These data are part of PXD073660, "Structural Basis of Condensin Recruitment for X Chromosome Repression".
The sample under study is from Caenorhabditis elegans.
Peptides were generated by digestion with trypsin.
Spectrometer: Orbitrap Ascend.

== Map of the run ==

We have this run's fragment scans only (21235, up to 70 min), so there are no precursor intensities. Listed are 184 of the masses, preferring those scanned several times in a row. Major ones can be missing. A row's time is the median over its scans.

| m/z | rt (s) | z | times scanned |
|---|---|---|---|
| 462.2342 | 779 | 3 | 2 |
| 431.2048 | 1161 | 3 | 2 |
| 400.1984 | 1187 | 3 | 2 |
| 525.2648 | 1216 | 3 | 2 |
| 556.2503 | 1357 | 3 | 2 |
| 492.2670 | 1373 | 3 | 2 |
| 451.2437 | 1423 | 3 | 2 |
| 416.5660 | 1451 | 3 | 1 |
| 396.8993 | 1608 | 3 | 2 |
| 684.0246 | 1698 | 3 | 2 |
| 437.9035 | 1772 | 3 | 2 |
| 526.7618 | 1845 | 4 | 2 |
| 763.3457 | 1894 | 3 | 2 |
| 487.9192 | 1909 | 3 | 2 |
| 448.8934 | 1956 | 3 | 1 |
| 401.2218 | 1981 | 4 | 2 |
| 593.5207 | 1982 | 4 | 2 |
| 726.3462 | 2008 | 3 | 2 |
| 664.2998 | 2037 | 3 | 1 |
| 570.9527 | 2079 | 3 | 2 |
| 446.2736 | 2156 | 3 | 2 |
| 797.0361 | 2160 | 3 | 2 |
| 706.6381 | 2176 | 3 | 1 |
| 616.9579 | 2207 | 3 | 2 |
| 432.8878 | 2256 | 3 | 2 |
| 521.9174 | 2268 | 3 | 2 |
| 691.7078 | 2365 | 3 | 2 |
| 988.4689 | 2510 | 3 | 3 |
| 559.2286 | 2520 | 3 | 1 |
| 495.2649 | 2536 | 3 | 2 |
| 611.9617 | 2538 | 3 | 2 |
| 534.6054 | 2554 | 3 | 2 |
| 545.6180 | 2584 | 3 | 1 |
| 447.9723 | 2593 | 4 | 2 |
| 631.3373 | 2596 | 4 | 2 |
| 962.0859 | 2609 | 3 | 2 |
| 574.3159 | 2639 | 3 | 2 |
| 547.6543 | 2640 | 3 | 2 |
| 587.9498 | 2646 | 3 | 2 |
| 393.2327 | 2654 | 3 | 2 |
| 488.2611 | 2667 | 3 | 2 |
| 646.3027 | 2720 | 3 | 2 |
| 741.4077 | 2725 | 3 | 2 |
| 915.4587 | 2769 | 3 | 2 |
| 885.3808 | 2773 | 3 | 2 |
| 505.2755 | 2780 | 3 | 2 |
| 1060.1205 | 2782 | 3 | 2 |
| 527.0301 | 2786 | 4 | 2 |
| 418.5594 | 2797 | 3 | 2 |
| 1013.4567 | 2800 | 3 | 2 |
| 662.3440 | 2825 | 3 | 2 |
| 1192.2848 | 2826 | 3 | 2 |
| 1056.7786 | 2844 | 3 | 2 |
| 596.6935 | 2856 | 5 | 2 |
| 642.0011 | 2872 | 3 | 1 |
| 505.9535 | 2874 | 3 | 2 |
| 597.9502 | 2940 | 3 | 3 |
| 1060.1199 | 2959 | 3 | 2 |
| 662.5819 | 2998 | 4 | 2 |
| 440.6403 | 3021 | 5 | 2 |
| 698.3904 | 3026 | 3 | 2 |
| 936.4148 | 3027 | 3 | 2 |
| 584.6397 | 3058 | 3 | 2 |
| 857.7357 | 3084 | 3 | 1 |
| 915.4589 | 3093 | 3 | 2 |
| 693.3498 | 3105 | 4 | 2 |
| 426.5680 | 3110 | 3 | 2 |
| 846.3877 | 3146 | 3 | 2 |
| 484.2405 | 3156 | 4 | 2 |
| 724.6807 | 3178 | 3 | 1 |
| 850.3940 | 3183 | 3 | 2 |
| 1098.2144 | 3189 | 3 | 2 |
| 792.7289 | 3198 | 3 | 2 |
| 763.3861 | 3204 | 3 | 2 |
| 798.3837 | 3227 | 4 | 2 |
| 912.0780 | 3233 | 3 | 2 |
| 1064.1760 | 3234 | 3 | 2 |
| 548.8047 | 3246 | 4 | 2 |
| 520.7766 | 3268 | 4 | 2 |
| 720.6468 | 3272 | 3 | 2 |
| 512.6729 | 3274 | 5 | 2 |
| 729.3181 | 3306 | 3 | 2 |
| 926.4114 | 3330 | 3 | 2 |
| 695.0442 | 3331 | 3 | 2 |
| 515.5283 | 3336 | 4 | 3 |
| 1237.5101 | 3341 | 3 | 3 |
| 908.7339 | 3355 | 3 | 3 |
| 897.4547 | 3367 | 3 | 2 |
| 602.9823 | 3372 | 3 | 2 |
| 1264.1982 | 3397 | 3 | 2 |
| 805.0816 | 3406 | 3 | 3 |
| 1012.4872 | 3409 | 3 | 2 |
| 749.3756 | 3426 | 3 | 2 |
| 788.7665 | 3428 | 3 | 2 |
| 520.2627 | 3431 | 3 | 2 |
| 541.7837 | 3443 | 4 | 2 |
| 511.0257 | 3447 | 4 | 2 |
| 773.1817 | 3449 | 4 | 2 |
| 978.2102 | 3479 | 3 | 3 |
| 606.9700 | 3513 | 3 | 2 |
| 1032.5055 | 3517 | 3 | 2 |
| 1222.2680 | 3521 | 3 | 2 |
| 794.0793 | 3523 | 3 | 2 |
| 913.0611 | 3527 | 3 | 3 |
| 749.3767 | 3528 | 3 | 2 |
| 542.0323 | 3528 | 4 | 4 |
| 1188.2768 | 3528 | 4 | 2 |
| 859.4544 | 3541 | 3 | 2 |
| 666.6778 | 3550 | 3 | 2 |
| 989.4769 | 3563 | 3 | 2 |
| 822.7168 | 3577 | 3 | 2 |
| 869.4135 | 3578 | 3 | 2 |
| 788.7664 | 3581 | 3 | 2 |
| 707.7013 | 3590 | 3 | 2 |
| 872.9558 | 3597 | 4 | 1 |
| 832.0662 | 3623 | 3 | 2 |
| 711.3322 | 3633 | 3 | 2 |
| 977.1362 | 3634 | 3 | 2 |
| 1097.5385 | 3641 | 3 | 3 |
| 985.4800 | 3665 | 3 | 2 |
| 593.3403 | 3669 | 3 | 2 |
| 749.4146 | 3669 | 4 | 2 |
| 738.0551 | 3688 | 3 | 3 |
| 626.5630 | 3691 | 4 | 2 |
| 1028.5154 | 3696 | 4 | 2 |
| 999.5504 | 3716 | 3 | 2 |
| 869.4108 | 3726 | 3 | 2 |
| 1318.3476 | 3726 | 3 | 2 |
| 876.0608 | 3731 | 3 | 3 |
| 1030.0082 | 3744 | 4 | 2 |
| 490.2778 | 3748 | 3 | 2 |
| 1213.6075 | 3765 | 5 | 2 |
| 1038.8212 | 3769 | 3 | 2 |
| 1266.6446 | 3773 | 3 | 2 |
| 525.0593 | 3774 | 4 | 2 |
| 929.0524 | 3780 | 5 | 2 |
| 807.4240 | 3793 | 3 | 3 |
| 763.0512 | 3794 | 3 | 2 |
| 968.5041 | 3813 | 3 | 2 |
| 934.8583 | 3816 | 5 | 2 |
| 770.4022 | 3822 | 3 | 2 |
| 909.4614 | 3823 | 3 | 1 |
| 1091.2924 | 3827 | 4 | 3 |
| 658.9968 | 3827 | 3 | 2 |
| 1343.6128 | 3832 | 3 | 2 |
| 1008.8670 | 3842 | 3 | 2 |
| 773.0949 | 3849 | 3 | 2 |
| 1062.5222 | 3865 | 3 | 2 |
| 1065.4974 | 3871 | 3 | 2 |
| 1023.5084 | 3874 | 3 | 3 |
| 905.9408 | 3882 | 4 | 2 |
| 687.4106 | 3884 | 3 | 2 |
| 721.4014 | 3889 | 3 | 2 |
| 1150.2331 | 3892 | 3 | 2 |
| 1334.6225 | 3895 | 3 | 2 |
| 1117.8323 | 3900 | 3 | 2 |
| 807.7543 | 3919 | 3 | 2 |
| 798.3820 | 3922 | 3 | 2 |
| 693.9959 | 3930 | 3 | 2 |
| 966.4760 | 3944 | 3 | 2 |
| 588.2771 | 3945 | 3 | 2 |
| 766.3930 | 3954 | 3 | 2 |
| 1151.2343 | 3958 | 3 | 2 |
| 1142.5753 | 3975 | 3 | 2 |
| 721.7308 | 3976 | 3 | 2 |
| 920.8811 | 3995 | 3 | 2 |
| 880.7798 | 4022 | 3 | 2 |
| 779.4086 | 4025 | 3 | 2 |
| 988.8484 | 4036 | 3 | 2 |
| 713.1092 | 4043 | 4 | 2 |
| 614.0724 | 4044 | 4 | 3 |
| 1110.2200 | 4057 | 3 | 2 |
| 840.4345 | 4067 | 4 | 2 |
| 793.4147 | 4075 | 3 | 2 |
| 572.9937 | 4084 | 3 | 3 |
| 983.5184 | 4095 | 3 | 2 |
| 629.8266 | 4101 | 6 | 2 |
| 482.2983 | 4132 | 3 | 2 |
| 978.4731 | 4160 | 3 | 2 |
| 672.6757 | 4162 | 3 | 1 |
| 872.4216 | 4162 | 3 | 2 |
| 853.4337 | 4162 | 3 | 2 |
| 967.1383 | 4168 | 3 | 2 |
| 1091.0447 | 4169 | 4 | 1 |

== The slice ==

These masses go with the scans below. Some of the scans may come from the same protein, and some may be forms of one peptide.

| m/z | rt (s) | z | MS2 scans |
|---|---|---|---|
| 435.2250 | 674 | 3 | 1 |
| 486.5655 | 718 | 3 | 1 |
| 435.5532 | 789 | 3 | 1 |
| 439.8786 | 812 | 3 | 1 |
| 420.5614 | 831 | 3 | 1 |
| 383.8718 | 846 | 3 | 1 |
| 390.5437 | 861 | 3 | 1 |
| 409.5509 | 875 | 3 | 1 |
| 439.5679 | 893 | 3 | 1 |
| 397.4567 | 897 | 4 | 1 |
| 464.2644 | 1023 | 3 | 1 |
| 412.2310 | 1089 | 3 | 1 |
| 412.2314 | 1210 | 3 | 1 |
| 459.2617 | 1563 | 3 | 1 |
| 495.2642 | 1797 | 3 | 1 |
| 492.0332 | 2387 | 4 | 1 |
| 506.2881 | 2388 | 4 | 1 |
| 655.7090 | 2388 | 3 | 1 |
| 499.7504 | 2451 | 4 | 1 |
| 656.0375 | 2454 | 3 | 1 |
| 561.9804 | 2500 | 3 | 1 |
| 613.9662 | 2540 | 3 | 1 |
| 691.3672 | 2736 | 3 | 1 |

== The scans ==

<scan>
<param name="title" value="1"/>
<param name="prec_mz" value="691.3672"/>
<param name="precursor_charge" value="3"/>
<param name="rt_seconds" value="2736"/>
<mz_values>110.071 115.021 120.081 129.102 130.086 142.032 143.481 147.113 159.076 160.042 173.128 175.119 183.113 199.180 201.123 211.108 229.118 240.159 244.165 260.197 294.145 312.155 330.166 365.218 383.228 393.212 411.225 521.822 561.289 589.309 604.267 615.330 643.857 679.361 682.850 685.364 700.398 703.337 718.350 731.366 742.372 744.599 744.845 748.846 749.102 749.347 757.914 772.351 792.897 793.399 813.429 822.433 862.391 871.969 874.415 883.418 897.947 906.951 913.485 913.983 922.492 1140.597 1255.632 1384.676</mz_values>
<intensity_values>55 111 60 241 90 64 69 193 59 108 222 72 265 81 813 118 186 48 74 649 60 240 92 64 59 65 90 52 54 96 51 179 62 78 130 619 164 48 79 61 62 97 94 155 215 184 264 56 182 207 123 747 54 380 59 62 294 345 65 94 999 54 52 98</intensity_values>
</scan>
Ions assigned: 129.102 y1-H2O, 130.086 y1-NH3, 147.113 y1, 201.123 a2, 211.108 b2-H2O, 229.118 b2, 260.197 y2, 312.155 b3-H2O, 330.166 b3, 411.225 b4-H2O, 521.822 y9²⁺, 615.330 y16³⁺, 643.857 y11²⁺, 685.364 parent-H2O³⁺, 700.398 y12²⁺, 757.914 y13²⁺, 813.429 y14-H2O²⁺, 822.433 y14²⁺, 871.969 y15²⁺, 897.947 b16-H2O²⁺, 906.951 b16²⁺, 913.485 y16-H2O²⁺, 913.983 y16-NH3²⁺, 922.492 y16²⁺
Candidate sequences: {"EVTVEDLDEKRAQIADLK": "99%"}
Protein: Chromosome condensation protein dpy-27 (dpy-27, P48996)

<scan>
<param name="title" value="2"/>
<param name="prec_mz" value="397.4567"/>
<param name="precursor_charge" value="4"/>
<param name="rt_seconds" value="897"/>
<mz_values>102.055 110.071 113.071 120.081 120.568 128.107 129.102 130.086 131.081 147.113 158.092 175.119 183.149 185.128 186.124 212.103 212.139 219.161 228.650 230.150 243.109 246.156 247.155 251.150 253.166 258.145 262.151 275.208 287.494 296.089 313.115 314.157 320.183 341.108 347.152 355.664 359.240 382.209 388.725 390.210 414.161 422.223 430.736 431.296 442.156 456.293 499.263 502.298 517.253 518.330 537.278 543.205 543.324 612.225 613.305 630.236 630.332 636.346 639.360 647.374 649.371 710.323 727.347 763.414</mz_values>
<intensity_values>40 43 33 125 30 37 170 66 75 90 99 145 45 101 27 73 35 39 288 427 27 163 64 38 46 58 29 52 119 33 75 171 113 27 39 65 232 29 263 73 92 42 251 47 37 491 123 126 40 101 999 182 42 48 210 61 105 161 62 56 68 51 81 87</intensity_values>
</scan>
Ions assigned: 129.102 y1-H2O, 130.086 y1-NH3, 147.113 y1, 253.166 b2-NH3, 275.208 y2, 287.494 y8³⁺, 355.664 b6-NH3²⁺, 382.209 y7²⁺, 422.223 y8-NH3²⁺, 430.736 y8²⁺, 431.296 y4, 499.263 b4, 518.330 y5, 613.305 b5, 649.371 y6, 710.323 b6-NH3, 727.347 b6, 763.414 y7
Candidate sequences: {"IRNDNNPNMSGVKK": "99%"}
Protein: Chromosome condensation protein dpy-27 (dpy-27, P48996)

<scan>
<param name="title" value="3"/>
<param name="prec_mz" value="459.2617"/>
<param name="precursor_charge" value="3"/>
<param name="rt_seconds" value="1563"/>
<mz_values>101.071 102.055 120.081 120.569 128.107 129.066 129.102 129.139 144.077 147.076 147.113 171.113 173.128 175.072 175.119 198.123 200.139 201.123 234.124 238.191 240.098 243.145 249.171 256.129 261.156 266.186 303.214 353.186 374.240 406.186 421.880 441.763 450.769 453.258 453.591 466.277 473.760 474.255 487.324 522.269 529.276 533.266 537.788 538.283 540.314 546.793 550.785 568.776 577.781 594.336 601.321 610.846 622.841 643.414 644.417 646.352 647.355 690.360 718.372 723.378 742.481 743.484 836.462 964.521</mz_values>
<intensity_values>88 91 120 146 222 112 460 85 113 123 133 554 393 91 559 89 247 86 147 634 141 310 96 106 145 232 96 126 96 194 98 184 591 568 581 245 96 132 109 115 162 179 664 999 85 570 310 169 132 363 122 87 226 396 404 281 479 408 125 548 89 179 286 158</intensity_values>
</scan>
Ions assigned: 101.071 immonium Q, 102.055 immonium E, 128.107 a1, 175.119 y1, 266.186 b2-H2O, 303.214 y2, 353.186 y5-H2O²⁺, 453.258 parent-H2O³⁺, 453.591 parent-H2O³⁺+i, 466.277 y3, 473.760 y7-H2O²⁺, 474.255 y7-NH3²⁺, 537.788 y8-H2O²⁺, 538.283 y8-NH3²⁺, 540.314 b4, 546.793 y8²⁺, 594.336 y4, 610.846 y9²⁺, 723.378 y5, 836.462 y6, 964.521 y7
Candidate sequences: {"(ac)-IKQQIEQYKR": "80%"}
Protein: Chromosome condensation protein dpy-27 (dpy-27, P48996), if the peptide is right

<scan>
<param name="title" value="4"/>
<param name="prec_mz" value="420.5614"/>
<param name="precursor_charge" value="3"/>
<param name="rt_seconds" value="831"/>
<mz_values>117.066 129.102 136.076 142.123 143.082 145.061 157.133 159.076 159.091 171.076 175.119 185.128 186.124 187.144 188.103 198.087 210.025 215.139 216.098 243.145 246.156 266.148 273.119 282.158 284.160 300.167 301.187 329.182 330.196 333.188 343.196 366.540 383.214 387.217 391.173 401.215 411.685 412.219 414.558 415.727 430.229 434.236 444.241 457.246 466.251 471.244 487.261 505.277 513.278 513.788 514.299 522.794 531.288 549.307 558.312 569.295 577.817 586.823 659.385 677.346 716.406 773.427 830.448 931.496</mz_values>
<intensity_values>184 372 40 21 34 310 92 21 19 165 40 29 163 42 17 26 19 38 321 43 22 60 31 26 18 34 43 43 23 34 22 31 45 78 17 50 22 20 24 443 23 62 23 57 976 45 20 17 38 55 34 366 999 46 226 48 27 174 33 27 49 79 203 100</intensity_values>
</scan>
Ions assigned: 117.066 a2, 145.061 b2, 157.133 int. AL-CO, 159.076 int. TG, 175.119 y1, 185.128 int. AL, 186.124 int. GK, 187.144 int. LT-CO, 188.103 a3, 198.087 b3-H2O, 215.139 int. LT, 216.098 b3, 243.145 int. GGK, 266.148 y5²⁺, 273.119 int. TGGG, 300.167 int. GGGK, 301.187 a4, 329.182 b4, 330.196 y6²⁺, 333.188 y3, 343.196 int. GALT, 387.217 y8²⁺, 412.219 b5-H2O, 414.558 parent-H2O³⁺, 415.727 y9²⁺, 430.229 b5, 434.236 y4, 457.246 y10-H2O²⁺, 466.251 y10²⁺, 513.278 y5-H2O, 513.788 y11-H2O²⁺, 522.794 y11²⁺, 531.288 y5, 549.307 y12-H2O²⁺, 558.312 y12²⁺, 577.817 y13-H2O²⁺, 586.823 y13²⁺, 659.385 y6, 716.406 y7, 773.427 y8, 830.448 y9, 931.496 y10
Candidate sequences: {"SGALTGGGKPTTGR": "99%"}
Protein: Chromosome condensation protein dpy-27 (dpy-27, P48996)

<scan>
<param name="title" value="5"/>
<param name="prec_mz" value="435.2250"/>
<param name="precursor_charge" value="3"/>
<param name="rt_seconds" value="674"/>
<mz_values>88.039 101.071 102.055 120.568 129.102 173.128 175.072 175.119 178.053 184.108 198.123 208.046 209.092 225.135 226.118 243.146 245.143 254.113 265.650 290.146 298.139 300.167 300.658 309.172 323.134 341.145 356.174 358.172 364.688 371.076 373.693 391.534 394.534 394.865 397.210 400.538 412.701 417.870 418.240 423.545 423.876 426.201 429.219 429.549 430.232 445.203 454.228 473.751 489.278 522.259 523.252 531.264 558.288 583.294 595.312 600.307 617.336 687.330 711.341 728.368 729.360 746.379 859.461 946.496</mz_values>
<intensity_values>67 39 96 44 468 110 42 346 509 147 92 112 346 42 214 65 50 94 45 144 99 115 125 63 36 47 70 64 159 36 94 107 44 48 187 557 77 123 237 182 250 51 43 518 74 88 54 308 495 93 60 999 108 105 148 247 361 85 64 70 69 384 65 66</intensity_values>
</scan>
Ions assigned: 88.039 immonium D, 101.071 immonium Q, 102.055 immonium E, 175.119 y1, 225.135 b2-H2O, 226.118 b2-NH3, 243.146 b2, 245.143 y4²⁺, 290.146 y2, 300.167 y5-H2O²⁺, 300.658 y5-NH3²⁺, 309.172 y5²⁺, 341.145 b3-NH3, 358.172 b3, 364.688 y6-H2O²⁺, 373.693 y6²⁺, 397.210 y10³⁺, 418.240 y3, 429.219 parent-H2O³⁺, 429.549 parent-NH3³⁺, 430.232 y7²⁺, 445.203 b4, 473.751 y8²⁺, 489.278 y4, 522.259 y9-H2O²⁺, 531.264 y9²⁺, 558.288 b5, 595.312 y10²⁺, 600.307 y5-NH3, 617.336 y5, 687.330 b6, 728.368 y6-H2O, 746.379 y6, 859.461 y7, 946.496 y8
Candidate sequences: {"NKDSIEQAKDR": "99%"}
Protein: Chromosome condensation protein dpy-27 (dpy-27, P48996)

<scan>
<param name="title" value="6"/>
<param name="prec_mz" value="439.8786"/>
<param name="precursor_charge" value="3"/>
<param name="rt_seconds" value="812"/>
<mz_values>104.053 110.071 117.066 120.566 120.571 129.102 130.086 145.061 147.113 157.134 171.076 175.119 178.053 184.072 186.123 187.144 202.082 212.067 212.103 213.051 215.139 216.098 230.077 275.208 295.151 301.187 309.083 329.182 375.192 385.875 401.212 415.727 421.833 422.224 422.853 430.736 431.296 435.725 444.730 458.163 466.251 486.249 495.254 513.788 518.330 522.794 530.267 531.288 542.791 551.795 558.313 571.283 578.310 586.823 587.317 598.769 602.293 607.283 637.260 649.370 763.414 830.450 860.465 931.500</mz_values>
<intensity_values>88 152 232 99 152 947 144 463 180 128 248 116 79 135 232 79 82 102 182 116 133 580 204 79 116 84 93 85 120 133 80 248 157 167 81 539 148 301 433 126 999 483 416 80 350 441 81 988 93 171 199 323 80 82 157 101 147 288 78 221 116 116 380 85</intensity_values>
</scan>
Compared with scan 2, the neutral mass is about 269.18 Da lighter. Shared peaks include scan 2's y1, y2, y4, y5, y6, y7 and y8²⁺. Shifted by that mass: scan 2's b4 to 230.077 (b2 here), b6 to 458.163 (b4 here).
Ions assigned: 104.053 immonium M, 129.102 y1-H2O, 130.086 y1-NH3, 147.113 y1, 202.082 a2, 212.067 b2-H2O, 213.051 b2-NH3, 230.077 b2, 275.208 y2, 422.224 y8-NH3²⁺, 430.736 y8²⁺, 431.296 y4, 458.163 b4, 518.330 y5, 602.293 y11²⁺, 649.370 y6, 763.414 y7, 860.465 y8
Candidate sequences: {"NDNNPNMSGVKK": "99%"}
Protein: Chromosome condensation protein dpy-27 (dpy-27, P48996)

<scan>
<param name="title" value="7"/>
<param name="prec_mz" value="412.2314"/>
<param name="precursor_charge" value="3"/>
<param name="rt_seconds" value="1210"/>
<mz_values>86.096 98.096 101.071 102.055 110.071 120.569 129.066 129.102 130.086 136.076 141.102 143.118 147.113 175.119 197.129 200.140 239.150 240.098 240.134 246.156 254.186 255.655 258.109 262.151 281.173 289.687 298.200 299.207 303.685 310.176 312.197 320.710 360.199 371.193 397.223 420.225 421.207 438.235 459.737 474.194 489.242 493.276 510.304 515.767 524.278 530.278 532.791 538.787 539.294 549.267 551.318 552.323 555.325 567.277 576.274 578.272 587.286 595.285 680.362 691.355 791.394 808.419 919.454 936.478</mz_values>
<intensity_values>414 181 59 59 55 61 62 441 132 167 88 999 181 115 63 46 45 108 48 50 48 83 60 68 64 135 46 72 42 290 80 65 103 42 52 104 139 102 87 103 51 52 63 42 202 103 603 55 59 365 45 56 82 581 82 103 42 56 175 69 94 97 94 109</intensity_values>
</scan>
Ions assigned: 86.096 immonium L/I, 101.071 immonium Q, 102.055 immonium E, 129.102 y1-H2O, 130.086 y1-NH3, 136.076 immonium Y, 141.102 b2-H2O²⁺, 143.118 a1, 147.113 y1, 240.098 int. EQ-H2O, 258.109 int. EQ, 299.207 b2, 310.176 y2, 371.193 int. QIE, 420.225 y3-H2O, 421.207 y3-NH3, 438.235 y3, 459.737 y7-H2O²⁺, 524.278 y8-NH3²⁺, 532.791 y8²⁺, 549.267 y4-H2O, 555.325 b4, 567.277 y4, 680.362 y5, 791.394 y6-NH3, 808.419 y6, 919.454 y7-NH3, 936.478 y7
Candidate sequences: {"(cam)-IKQQIEQYK": "85%"}
Protein: Chromosome condensation protein dpy-27 (dpy-27, P48996)

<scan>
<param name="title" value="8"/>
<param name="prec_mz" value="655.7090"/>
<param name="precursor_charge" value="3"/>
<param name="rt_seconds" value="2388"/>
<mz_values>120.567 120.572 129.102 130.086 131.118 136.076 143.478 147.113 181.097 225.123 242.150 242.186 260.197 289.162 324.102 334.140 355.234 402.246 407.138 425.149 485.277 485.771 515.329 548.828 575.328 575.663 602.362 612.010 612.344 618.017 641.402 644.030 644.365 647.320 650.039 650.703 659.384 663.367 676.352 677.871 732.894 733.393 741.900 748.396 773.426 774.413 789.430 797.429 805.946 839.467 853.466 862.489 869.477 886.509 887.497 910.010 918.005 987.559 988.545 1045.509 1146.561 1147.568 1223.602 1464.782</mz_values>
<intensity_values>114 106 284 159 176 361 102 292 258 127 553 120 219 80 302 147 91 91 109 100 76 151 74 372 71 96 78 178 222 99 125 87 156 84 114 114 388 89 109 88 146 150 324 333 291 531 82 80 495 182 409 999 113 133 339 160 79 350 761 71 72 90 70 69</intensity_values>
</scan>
Ions assigned: 129.102 y1-H2O, 130.086 y1-NH3, 147.113 y1, 225.123 b2-NH3, 242.150 b2, 242.186 y2-H2O, 260.197 y2, 355.234 b3, 548.828 y10²⁺, 575.328 y15³⁺, 575.663 y15³⁺+i, 618.017 y16³⁺, 641.402 y6, 650.039 parent-NH3³⁺, 677.871 y12²⁺, 732.894 y13-H2O²⁺, 733.393 y13-NH3²⁺, 741.900 y13²⁺, 748.396 b13²⁺, 797.429 y14-NH3²⁺, 805.946 y14²⁺, 853.466 b15²⁺, 862.489 y15²⁺, 869.477 b7, 910.010 b16²⁺, 918.005 y16-NH3²⁺, 1464.782 y13-H2O
Candidate sequences: {"LQLKQEEIRADNGPIIK": "99%"}
Protein: Chromosome condensation protein dpy-27 (dpy-27, P48996)

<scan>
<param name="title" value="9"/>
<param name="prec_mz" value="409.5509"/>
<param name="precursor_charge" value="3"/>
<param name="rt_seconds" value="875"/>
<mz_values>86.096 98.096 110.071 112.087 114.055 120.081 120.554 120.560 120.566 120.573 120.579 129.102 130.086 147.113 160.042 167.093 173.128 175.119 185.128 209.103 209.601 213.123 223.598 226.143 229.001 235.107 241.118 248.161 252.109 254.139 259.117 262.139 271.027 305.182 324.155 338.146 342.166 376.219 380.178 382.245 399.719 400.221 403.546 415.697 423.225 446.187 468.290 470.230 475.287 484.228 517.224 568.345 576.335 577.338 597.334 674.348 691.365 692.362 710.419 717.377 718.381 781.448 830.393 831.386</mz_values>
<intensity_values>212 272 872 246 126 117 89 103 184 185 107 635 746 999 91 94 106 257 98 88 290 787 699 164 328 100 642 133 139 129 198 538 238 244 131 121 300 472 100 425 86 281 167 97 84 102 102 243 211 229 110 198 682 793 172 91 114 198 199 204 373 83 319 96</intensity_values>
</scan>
Ions assigned: 86.096 immonium L/I, 110.071 immonium H, 129.102 y1-H2O, 130.086 y1-NH3, 147.113 y1, 223.598 b3²⁺, 252.109 b2, 259.117 b4²⁺, 338.146 int. EAH, 380.178 b6²⁺, 403.546 parent-H2O³⁺, 415.697 b7²⁺, 446.187 b3, 468.290 y4, 484.228 b8²⁺, 517.224 b4, 597.334 y5, 710.419 y6, 781.448 y7, 830.393 b7
Candidate sequences: {"HNH(cam)ALEAHLK": "70%"}
Protein: Chromosome condensation protein dpy-27 (dpy-27, P48996), if the peptide is right

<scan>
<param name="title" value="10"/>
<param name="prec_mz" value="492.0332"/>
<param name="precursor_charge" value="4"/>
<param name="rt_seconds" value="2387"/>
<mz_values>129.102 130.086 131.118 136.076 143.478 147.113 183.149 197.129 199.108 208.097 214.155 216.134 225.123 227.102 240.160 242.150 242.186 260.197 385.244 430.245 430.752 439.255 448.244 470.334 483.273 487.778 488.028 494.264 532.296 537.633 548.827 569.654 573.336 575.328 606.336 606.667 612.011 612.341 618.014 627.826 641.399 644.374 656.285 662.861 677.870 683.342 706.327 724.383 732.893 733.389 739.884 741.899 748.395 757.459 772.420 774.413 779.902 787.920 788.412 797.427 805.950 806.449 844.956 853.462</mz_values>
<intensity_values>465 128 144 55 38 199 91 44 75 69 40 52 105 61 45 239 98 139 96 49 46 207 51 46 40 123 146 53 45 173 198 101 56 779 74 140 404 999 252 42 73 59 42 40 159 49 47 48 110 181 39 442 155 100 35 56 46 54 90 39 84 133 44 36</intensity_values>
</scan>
Same neutral mass as scan 8, in a different charge state and at about the same time. Recurring here: scan 8's y2, y6, y10²⁺, y12²⁺, y13²⁺, y14²⁺, y15³⁺ and y16³⁺.
Ions assigned: 129.102 y1-H2O, 130.086 y1-NH3, 147.113 y1, 214.155 a2, 225.123 b2-NH3, 242.150 b2, 242.186 y2-H2O, 260.197 y2, 470.334 y4, 483.273 b8-NH3²⁺, 487.778 parent-NH3⁴⁺, 488.028 parent-NH3⁴⁺+i, 537.633 y14³⁺, 548.827 y10²⁺, 575.328 y15³⁺, 618.014 y16³⁺, 641.399 y6, 662.861 b11²⁺, 677.870 y12²⁺, 732.893 y13-H2O²⁺, 733.389 y13-NH3²⁺, 739.884 b13-NH3²⁺, 741.899 y13²⁺, 748.395 b13²⁺, 787.920 b14-H2O²⁺, 788.412 b14-NH3²⁺, 797.427 y14-NH3²⁺, 805.950 y14²⁺, 806.449 y14²⁺+i, 844.956 b15-NH3²⁺, 853.462 b15²⁺
Candidate sequences: {"LQLKQEEIRADNGPIIK": "99%"}
Protein: Chromosome condensation protein dpy-27 (dpy-27, P48996)

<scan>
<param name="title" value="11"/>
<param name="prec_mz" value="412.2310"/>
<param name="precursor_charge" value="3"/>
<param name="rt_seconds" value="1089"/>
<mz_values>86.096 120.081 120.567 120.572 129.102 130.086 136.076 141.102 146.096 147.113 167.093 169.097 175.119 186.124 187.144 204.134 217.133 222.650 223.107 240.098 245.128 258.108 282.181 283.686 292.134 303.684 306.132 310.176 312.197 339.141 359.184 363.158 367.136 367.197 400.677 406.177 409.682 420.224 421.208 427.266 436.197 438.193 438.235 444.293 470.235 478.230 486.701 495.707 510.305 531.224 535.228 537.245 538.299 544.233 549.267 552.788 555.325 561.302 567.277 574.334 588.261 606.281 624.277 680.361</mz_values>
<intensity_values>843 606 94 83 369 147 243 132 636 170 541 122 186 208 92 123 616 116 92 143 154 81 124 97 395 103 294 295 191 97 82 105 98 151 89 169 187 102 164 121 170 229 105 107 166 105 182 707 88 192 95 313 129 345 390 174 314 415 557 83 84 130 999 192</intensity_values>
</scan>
The same precursor as scan 7, but 2 min earlier. A modification may sit on another residue here, which would move the fragments between the two sites. Shared peaks include scan 7's b4, y1, y2, y3, y4 and y5.
Ions assigned: 86.096 immonium L/I, 129.102 y1-H2O, 130.086 y1-NH3, 136.076 immonium Y, 141.102 b2-H2O²⁺, 147.113 y1, 282.181 b2-NH3, 310.176 y2, 420.224 y3-H2O, 421.208 y3-NH3, 427.266 b3, 438.235 y3, 538.299 b4-NH3, 549.267 y4-H2O, 552.788 y8-NH3²⁺, 555.325 b4, 561.302 y8²⁺, 567.277 y4, 680.361 y5
Candidate sequences: {"IK(cam)QQIEQYK": "65%", "(cam)-IKQQIEQYK": "10%"}
Too few site-determining ions to place the modification firmly.
Protein: Chromosome condensation protein dpy-27 (dpy-27, P48996), if the peptide is right

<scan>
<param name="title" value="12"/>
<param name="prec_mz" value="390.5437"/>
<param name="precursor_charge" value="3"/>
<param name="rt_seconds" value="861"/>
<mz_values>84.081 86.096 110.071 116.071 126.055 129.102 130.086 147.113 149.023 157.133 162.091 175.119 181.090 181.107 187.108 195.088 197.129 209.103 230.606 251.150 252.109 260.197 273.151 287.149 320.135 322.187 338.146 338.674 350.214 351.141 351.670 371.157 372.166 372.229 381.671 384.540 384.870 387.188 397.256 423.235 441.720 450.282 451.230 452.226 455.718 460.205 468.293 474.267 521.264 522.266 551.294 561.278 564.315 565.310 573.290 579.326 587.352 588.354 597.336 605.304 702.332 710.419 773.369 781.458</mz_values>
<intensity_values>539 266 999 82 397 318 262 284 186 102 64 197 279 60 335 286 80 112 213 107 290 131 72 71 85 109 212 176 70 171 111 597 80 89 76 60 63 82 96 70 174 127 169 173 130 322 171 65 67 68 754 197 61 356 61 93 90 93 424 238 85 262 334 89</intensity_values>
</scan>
Ions assigned: 84.081 immonium K-NH3, 86.096 immonium L/I, 110.071 immonium H, 129.102 y1-H2O, 130.086 y1-NH3, 147.113 y1, 181.107 int. HA-CO, 195.088 b3²⁺, 209.103 int. HA, 230.606 b4²⁺, 251.150 int. HL, 252.109 b2, 260.197 y2, 287.149 b5²⁺, 320.135 int. EAH-H2O, 322.187 int. HAL, 338.146 int. EAH, 351.670 b6²⁺, 371.157 b3-H2O, 384.540 parent-H2O³⁺, 384.870 parent-NH3³⁺, 387.188 b7²⁺, 397.256 y3, 450.282 y4-H2O, 451.230 int. HALE, 455.718 b8²⁺, 460.205 b4, 468.293 y4, 573.290 b5, 579.326 y5-H2O, 597.336 y5, 702.332 b6, 710.419 y6, 773.369 b7, 781.458 y7
Candidate sequences: {"HNHALEAHLK": "99%"}
Protein: Chromosome condensation protein dpy-27 (dpy-27, P48996)

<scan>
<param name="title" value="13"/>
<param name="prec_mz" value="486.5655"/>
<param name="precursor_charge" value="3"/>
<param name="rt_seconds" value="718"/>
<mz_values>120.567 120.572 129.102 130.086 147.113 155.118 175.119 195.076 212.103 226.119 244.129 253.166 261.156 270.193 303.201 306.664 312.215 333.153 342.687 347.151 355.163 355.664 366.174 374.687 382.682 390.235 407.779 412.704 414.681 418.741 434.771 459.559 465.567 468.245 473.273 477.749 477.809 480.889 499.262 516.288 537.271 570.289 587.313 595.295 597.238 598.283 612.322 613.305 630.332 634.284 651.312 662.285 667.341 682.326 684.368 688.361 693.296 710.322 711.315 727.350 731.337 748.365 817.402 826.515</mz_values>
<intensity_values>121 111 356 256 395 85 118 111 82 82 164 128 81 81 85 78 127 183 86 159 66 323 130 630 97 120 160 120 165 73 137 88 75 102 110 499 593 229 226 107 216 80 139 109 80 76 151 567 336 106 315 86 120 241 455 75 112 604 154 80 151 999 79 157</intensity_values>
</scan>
Relative to scan 2, this peptide measures about 129.12 Da lighter. Shared peaks include scan 2's b4, b5 and y1.
Ions assigned: 129.102 y1-H2O, 130.086 y1-NH3, 147.113 y1, 195.076 int. N(-nh3)P, 212.103 int. PN, 226.119 int. SGV-H2O, 244.129 int. SGV, 253.166 b2-NH3, 270.193 b2, 303.201 y3, 342.687 y7-CH4SO²⁺, 347.151 b6-NH3²⁺, 355.664 b6²⁺, 366.174 y7-NH3²⁺, 374.687 y7²⁺, 390.235 y4, 414.681 y8-NH3²⁺, 473.273 y5-CH4SO, 480.889 parent-NH3³⁺, 499.262 b4, 537.271 y5, 587.313 y6-CH4SO, 595.295 b5-H2O, 613.305 b5, 634.284 y6-NH3, 651.312 y6, 682.326 a6, 684.368 y7-CH4SO, 693.296 b6-NH3, 710.322 b6, 731.337 y7-NH3, 748.365 y7
Candidate sequences: {"IRNDNN(-nh3)PNM(ox)SGVK": "75%"}
Protein: Chromosome condensation protein dpy-27 (dpy-27, P48996), if the peptide is right

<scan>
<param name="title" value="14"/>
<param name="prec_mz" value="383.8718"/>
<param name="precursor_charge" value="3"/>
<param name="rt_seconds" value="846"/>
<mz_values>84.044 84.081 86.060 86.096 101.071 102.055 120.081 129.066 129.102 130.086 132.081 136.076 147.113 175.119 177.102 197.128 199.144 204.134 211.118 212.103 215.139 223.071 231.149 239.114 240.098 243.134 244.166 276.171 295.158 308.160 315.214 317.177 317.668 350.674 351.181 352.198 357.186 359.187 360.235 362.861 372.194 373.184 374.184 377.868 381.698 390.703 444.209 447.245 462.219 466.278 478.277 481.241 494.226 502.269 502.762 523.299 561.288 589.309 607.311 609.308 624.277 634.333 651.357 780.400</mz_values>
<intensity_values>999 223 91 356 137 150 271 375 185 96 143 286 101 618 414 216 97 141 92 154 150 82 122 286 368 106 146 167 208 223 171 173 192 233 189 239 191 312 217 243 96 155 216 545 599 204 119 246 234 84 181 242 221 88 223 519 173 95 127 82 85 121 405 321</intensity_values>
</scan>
Ions assigned: 84.044 immonium E-H2O, 86.096 immonium L/I, 101.071 a1, 102.055 immonium E, 136.076 immonium Y, 175.119 y1, 215.139 int. IE-CO, 239.114 b2-H2O, 240.098 b2-NH3, 243.134 int. IE, 317.668 y4-NH3²⁺, 352.198 b3-H2O, 360.235 y2, 377.868 parent-H2O³⁺, 381.698 y5-H2O²⁺, 390.703 y5²⁺, 447.245 y6²⁺, 481.241 b4-H2O, 502.269 y7-H2O²⁺, 502.762 y7-NH3²⁺, 523.299 y3, 634.333 y4-NH3, 651.357 y4, 780.400 y5
Candidate sequences: {"QQIEQYK(cam)R": "90%"}
Protein: Chromosome condensation protein dpy-27 (dpy-27, P48996)

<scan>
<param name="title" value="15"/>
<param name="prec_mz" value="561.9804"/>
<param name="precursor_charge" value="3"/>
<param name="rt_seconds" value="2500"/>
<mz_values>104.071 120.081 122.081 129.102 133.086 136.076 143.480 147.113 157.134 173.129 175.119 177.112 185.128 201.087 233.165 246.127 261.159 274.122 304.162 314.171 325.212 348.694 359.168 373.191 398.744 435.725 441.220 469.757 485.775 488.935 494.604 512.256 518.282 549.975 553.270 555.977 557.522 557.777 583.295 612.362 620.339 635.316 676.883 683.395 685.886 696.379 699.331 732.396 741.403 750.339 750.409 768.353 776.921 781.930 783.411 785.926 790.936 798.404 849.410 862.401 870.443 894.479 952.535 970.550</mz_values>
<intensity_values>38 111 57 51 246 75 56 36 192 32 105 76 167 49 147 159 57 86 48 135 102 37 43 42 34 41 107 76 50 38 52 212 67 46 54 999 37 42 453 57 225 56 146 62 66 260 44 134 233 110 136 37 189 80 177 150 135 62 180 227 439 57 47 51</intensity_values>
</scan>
Ions assigned: 175.119 y1, 304.162 y2, 314.171 int. IAE, 348.694 y6²⁺, 435.725 y8²⁺, 441.220 y3, 512.256 y4, 583.295 y5, 612.362 b12-H2O²⁺, 696.379 y6, 783.411 y7, 870.443 y8
Candidate sequences: {"TRIAELKSSIAAHER with an M+2 precursor": "90%"}
Protein: Chromosome condensation protein dpy-27 (dpy-27, P48996)

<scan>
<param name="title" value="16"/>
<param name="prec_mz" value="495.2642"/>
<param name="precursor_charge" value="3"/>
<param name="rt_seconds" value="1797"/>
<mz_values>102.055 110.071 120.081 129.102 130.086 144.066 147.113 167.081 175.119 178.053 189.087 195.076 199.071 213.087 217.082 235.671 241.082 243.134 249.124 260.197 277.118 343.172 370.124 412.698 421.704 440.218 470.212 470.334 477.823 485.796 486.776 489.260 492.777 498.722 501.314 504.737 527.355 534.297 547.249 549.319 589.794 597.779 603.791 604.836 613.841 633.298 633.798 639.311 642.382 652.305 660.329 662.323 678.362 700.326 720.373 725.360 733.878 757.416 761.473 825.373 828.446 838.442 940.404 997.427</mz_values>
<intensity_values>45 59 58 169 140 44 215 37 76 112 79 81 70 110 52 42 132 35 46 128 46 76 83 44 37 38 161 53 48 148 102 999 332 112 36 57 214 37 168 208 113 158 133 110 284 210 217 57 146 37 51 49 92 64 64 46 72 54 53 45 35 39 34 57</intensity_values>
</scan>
Relative to scan 10, this peptide measures about 481.33 Da lighter. Recurring here: scan 10's y1, y2 and y4.
Ions assigned: 102.055 immonium E, 129.102 y1-H2O, 130.086 y1-NH3, 147.113 y1, 235.671 y4²⁺, 241.082 b2-NH3, 243.134 int. EI, 260.197 y2, 343.172 int. RAD, 370.124 b3-NH3, 412.698 b7-H2O²⁺, 421.704 b7²⁺, 470.212 b8-H2O²⁺, 470.334 y4, 489.260 parent-H2O³⁺, 492.777 y9²⁺, 498.722 b9-H2O²⁺, 527.355 y5, 547.249 b10-H2O²⁺, 549.319 y10²⁺, 603.791 b11-H2O²⁺, 604.836 y11-H2O²⁺, 613.841 y11²⁺, 639.311 b5-NH3, 642.382 y6, 660.329 b12-H2O²⁺, 678.362 y12²⁺, 757.416 y7, 825.373 b7-NH3, 828.446 y8, 940.404 b8-NH3, 997.427 b9-NH3
Candidate sequences: {"QEEIRADN(deam)GPIIK": "99%"}
Protein: Chromosome condensation protein dpy-27 (dpy-27, P48996)

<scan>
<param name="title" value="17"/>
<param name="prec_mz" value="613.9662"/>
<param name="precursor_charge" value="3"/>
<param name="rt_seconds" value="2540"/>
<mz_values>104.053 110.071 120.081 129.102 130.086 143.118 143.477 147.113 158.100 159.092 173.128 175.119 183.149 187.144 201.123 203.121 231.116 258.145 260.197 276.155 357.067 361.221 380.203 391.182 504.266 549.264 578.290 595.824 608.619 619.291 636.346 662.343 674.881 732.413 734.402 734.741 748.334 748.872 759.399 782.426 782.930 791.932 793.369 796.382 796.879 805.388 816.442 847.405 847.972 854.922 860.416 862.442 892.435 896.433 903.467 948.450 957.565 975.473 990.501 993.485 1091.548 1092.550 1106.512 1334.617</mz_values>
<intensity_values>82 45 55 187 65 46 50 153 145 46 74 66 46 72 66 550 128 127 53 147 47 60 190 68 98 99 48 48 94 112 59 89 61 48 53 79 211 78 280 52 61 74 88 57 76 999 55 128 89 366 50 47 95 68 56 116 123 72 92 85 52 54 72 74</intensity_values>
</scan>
Ions assigned: 104.053 immonium M, 129.102 y1-H2O, 130.086 y1-NH3, 147.113 y1, 173.128 int. VT-CO, 201.123 int. VT, 203.121 a2, 231.116 b2, 258.145 y2-H2O, 276.155 y2, 391.182 y3, 504.266 y4, 619.291 y5, 748.334 y6, 793.369 b6, 796.382 y13-H2O²⁺, 796.879 y13-NH3²⁺, 805.388 y13²⁺, 847.405 y7, 854.922 y14²⁺, 892.435 b7, 948.450 y8, 975.473 b8-H2O, 993.485 b8, 1092.550 b9
Candidate sequences: {"MVNYREVTVEDLDEK": "99%"}
Protein: Chromosome condensation protein dpy-27 (dpy-27, P48996)

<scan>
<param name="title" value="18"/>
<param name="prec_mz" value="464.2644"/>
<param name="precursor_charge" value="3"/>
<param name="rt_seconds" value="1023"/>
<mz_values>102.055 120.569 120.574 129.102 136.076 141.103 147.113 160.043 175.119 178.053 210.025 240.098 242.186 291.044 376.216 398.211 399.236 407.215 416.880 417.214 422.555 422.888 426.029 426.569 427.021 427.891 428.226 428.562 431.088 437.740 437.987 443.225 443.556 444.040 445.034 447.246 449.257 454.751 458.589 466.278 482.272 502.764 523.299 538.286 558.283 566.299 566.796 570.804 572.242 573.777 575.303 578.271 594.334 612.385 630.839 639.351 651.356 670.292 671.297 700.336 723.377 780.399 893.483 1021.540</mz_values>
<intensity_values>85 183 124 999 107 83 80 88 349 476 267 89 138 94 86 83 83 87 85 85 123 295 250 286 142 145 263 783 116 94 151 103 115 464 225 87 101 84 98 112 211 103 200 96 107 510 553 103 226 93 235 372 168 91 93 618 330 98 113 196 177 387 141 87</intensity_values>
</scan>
Ions assigned: 102.055 immonium E, 136.076 immonium Y, 175.119 y1, 242.186 b2, 426.569 y9³⁺, 447.246 y6²⁺, 458.589 parent-NH3³⁺, 502.764 y7-NH3²⁺, 523.299 y3, 566.299 y8-H2O²⁺, 566.796 y8-NH3²⁺, 575.303 y8²⁺, 630.839 y9-NH3²⁺, 639.351 y9²⁺, 651.356 y4, 780.399 y5, 893.483 y6, 1021.540 y7
Candidate sequences: {"IKQQIEQYK(cam)R": "40%", "IKQQIE(cam)QYKR": "35%"}
Too few site-determining ions to place the modification firmly.
Protein: Chromosome condensation protein dpy-27 (dpy-27, P48996), if the peptide is right

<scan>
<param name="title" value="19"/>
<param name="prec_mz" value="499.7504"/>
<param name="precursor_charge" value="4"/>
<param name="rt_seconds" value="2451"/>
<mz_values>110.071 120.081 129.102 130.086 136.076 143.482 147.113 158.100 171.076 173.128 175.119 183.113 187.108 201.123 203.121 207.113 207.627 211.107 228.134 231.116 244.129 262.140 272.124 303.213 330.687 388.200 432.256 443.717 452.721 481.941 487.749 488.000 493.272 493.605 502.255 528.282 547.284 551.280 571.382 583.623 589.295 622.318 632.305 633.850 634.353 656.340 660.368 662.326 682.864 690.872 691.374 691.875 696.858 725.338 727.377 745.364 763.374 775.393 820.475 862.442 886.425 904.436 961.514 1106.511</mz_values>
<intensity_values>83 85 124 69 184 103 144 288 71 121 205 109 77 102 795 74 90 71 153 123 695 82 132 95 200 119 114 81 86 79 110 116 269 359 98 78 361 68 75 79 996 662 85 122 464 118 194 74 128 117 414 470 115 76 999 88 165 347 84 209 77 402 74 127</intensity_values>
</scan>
Compared with scan 17, this peptide measures about 156.10 Da heavier. Shared peaks include scan 17's b2. Moved by the same mass: that scan's y1 to 303.213 (y2 here), y2 to 432.256 (y3 here), y3 to 547.284 (y4 here), y4 to 660.368 (y5 here), y5 to 775.393 (y6 here).
Ions assigned: 136.076 immonium Y, 173.128 int. VT-CO, 175.119 y1, 183.113 int. VT-H2O, 201.123 int. VT, 203.121 a2, 207.627 y3-H2O²⁺, 231.116 b2, 303.213 y2, 330.687 y5²⁺, 388.200 y6²⁺, 432.256 y3, 443.717 y7-H2O²⁺, 452.721 y7²⁺, 502.255 y8²⁺, 547.284 y4, 551.280 y13³⁺, 589.295 y14³⁺, 622.318 y15³⁺, 660.368 y5, 775.393 y6, 886.425 y7-H2O, 904.436 y7
Candidate sequences: {"MVNYREVTVEDLDEKR": "99%"}
Protein: Chromosome condensation protein dpy-27 (dpy-27, P48996)

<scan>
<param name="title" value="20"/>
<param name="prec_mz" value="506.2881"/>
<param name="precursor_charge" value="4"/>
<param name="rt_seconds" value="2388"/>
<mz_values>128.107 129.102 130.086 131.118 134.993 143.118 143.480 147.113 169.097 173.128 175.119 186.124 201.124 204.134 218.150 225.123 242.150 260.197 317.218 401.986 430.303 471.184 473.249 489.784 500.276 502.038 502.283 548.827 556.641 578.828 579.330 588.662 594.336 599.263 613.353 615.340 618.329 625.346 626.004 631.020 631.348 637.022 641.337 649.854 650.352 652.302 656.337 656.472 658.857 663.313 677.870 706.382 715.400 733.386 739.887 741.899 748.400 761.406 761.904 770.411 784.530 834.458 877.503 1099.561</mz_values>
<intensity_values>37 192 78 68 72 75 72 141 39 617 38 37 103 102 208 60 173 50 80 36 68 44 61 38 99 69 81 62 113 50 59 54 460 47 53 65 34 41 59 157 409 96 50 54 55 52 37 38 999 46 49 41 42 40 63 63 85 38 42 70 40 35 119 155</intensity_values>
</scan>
Relative to scan 8, this peptide measures about 57.02 Da heavier. The peaks in common include scan 8's b2, y1, y2, y10²⁺, y12²⁺ and y13²⁺. Shifted by that mass, divided by the ion's charge: scan 8's y14²⁺ to 834.458, y15³⁺ to 594.336, y16³⁺ to 637.022.
Ions assigned: 129.102 y1-H2O, 130.086 y1-NH3, 147.113 y1, 225.123 b2-NH3, 242.150 b2, 260.197 y2, 502.038 parent-NH3⁴⁺, 548.827 y10²⁺, 556.641 y14³⁺, 594.336 y15³⁺, 613.353 y11²⁺, 625.346 b10-NH3²⁺, 637.022 y16³⁺, 677.870 y12²⁺, 733.386 y13-NH3²⁺, 739.887 b12-NH3²⁺, 741.899 y13²⁺, 748.400 b12²⁺, 834.458 y14²⁺
Candidate sequences: {"LQLK(cam)QEEIRADNGPIIK": "55%", "LQLKQE(cam)EIRADNGPIIK": "15%"}
Too few site-determining ions to place the modification firmly.
Protein: Chromosome condensation protein dpy-27 (dpy-27, P48996), if the peptide is right

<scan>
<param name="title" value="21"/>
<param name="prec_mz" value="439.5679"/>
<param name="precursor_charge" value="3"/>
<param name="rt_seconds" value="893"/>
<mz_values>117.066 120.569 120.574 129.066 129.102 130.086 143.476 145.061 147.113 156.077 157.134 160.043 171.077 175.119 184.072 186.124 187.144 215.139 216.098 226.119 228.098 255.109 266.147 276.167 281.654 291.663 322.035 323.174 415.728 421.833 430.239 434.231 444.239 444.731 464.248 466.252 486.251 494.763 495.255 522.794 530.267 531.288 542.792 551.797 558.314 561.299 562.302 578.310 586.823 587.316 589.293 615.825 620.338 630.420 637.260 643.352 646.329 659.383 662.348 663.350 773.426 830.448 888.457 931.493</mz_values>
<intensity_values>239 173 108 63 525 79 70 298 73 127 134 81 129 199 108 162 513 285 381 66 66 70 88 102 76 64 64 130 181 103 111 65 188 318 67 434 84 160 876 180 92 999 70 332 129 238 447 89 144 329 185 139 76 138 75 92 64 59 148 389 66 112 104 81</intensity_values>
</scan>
Compared with scan 4, the neutral mass is about 57.02 Da heavier. Recurring here: scan 4's y8, y9, y9²⁺, y10, y10²⁺, y11²⁺, y12²⁺ and y13²⁺.
Ions assigned: 117.066 a1, 145.061 b1, 175.119 y1, 184.072 b2-H2O, 216.098 int. TGG, 255.109 b3-H2O, 266.147 y5²⁺, 415.728 y9²⁺, 434.231 y4, 466.252 y10²⁺, 522.794 y11²⁺, 531.288 y5, 558.314 y12²⁺, 578.310 y13-NH3²⁺, 586.823 y13²⁺, 659.383 y6, 773.426 y8, 830.448 y9, 931.493 y10
Candidate sequences: {"(cam)-SGALTGGGKPTTGR": "60%"}
Protein: Chromosome condensation protein dpy-27 (dpy-27, P48996), if the peptide is right

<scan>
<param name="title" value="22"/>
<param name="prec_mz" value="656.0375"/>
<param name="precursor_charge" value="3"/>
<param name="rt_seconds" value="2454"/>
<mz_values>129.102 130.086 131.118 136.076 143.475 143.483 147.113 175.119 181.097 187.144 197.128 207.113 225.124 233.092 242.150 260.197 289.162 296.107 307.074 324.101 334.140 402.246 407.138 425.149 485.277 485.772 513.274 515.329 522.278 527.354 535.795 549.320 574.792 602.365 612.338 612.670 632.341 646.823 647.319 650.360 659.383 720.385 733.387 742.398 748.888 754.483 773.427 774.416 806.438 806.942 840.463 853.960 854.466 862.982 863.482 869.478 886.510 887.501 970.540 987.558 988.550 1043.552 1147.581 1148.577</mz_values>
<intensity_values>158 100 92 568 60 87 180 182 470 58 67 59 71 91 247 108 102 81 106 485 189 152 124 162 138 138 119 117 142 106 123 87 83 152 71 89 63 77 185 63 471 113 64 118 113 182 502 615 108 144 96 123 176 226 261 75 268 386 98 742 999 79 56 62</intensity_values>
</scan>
Relative to scan 8, the neutral mass is about 0.99 Da heavier. The peaks in common include that scan's b2, b7, y1 and y2. Moved by the same mass, divided by the ion's charge: scan 8's b13²⁺ to 748.888, b15²⁺ to 853.960, y10²⁺ to 549.320, y13²⁺ to 742.398, y14²⁺ to 806.438.
Ions assigned: 129.102 y1-H2O, 130.086 y1-NH3, 147.113 y1, 187.144 y3²⁺, 225.124 b2-NH3, 242.150 b2, 260.197 y2, 527.354 y5, 549.320 y10²⁺, 650.360 parent-NH3³⁺, 720.385 b12²⁺, 733.387 y13-H2O²⁺, 742.398 y13²⁺, 748.888 b13²⁺, 806.438 y14²⁺, 806.942 y14²⁺+i, 853.960 b15²⁺, 854.466 y15-NH3²⁺, 862.982 y15²⁺, 863.482 y15²⁺+i, 869.478 b7
Candidate sequences: {"LQLKQEEIRADN(deam)GPIIK": "95%"}
Protein: Chromosome condensation protein dpy-27 (dpy-27, P48996)

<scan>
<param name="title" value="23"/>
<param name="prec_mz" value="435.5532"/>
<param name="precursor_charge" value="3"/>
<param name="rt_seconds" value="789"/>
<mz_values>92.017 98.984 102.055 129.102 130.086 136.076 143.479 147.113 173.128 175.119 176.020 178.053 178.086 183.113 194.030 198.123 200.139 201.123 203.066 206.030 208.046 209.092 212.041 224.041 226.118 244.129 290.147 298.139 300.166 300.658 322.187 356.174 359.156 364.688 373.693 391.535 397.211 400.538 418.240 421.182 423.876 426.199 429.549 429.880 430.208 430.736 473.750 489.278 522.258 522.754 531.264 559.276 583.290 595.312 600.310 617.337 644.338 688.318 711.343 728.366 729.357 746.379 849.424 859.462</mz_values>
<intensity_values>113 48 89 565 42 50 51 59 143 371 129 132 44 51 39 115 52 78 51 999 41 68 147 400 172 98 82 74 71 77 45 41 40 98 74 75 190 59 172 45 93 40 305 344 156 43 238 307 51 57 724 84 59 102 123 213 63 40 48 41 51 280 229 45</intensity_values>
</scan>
Against scan 5, the neutral mass is about 0.98 Da heavier. The peaks in common include scan 5's y5, y6, y6²⁺, y7, y8²⁺, y9²⁺, y10²⁺ and y10³⁺. Shifted by that mass: scan 5's b2 to 244.129, b3 to 359.156, b5 to 559.276, b6 to 688.318.
Ions assigned: 102.055 immonium E, 173.128 int. SI-CO, 175.119 y1, 183.113 int. SI-H2O, 200.139 int. AK, 201.123 int. SI, 203.066 int. DS, 226.118 b2-H2O, 244.129 b2, 290.147 y2, 300.166 y5-H2O²⁺, 300.658 y5-NH3²⁺, 359.156 b3, 364.688 y6-H2O²⁺, 373.693 y6²⁺, 397.211 y10³⁺, 418.240 y3, 429.549 parent-H2O³⁺, 429.880 parent-NH3³⁺, 473.750 y8²⁺, 489.278 y4, 522.258 y9-H2O²⁺, 522.754 y9-NH3²⁺, 531.264 y9²⁺, 559.276 b5, 595.312 y10²⁺, 600.310 y5-NH3, 617.337 y5, 688.318 b6, 728.366 y6-H2O, 729.357 y6-NH3, 746.379 y6, 859.462 y7
Candidate sequences: {"N(deam)KDSIEQAKDR": "99%"}
Protein: Chromosome condensation protein dpy-27 (dpy-27, P48996)

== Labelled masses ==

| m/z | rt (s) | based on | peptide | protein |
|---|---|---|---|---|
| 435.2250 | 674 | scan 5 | NKDSIEQAKDR | dpy-27 |
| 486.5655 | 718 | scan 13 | IRNDNN(-nh3)PNM(ox)SGVK (uncertain) | dpy-27, if the peptide is right |
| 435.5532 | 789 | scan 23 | N(deam)KDSIEQAKDR | dpy-27 |
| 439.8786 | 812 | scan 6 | NDNNPNMSGVKK | dpy-27 |
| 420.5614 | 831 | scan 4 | SGALTGGGKPTTGR | dpy-27 |
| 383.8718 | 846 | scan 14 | QQIEQYK(cam)R | dpy-27 |
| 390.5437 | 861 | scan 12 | HNHALEAHLK | dpy-27 |
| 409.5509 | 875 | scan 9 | HNH(cam)ALEAHLK (uncertain) | dpy-27, if the peptide is right |
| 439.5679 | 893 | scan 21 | (cam)-SGALTGGGKPTTGR (uncertain) | dpy-27, if the peptide is right |
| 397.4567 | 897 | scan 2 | IRNDNNPNMSGVKK | dpy-27 |
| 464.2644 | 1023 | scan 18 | IKQQIEQYK(cam)R (only a guess) | dpy-27, if the peptide is right |
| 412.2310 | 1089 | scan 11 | IK(cam)QQIEQYK (uncertain) | dpy-27, if the peptide is right |
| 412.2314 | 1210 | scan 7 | (cam)-IKQQIEQYK | dpy-27 |
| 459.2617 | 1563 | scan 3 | (ac)-IKQQIEQYKR (uncertain) | dpy-27, if the peptide is right |
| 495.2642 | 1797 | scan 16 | QEEIRADN(deam)GPIIK | dpy-27 |
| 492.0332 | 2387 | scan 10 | LQLKQEEIRADNGPIIK | dpy-27 |
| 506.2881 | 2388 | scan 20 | LQLK(cam)QEEIRADNGPIIK (uncertain) | dpy-27, if the peptide is right |
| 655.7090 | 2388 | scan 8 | LQLKQEEIRADNGPIIK | dpy-27 |
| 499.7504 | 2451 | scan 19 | MVNYREVTVEDLDEKR | dpy-27 |
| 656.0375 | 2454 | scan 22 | LQLKQEEIRADN(deam)GPIIK | dpy-27 |
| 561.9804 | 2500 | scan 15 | TRIAELKSSIAAHER with an M+2 precursor | dpy-27 |
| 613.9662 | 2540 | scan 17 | MVNYREVTVEDLDEK | dpy-27 |
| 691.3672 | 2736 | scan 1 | EVTVEDLDEKRAQIADLK | dpy-27 |

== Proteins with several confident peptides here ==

- Scans 1, 2, 4, 5, 6, 7, 8, 10, 12, 14, 15, 16, 17, 19, 22 and 23: 13 peptides of Chromosome condensation protein dpy-27 (dpy-27, P48996). These scans cover residues 757-784, 797-823, 841-855, 857-879, 892-901 and 914-924 of its 1469 residues. Scans 3, 9, 11, 13, 18, 20 and 21 may belong here too.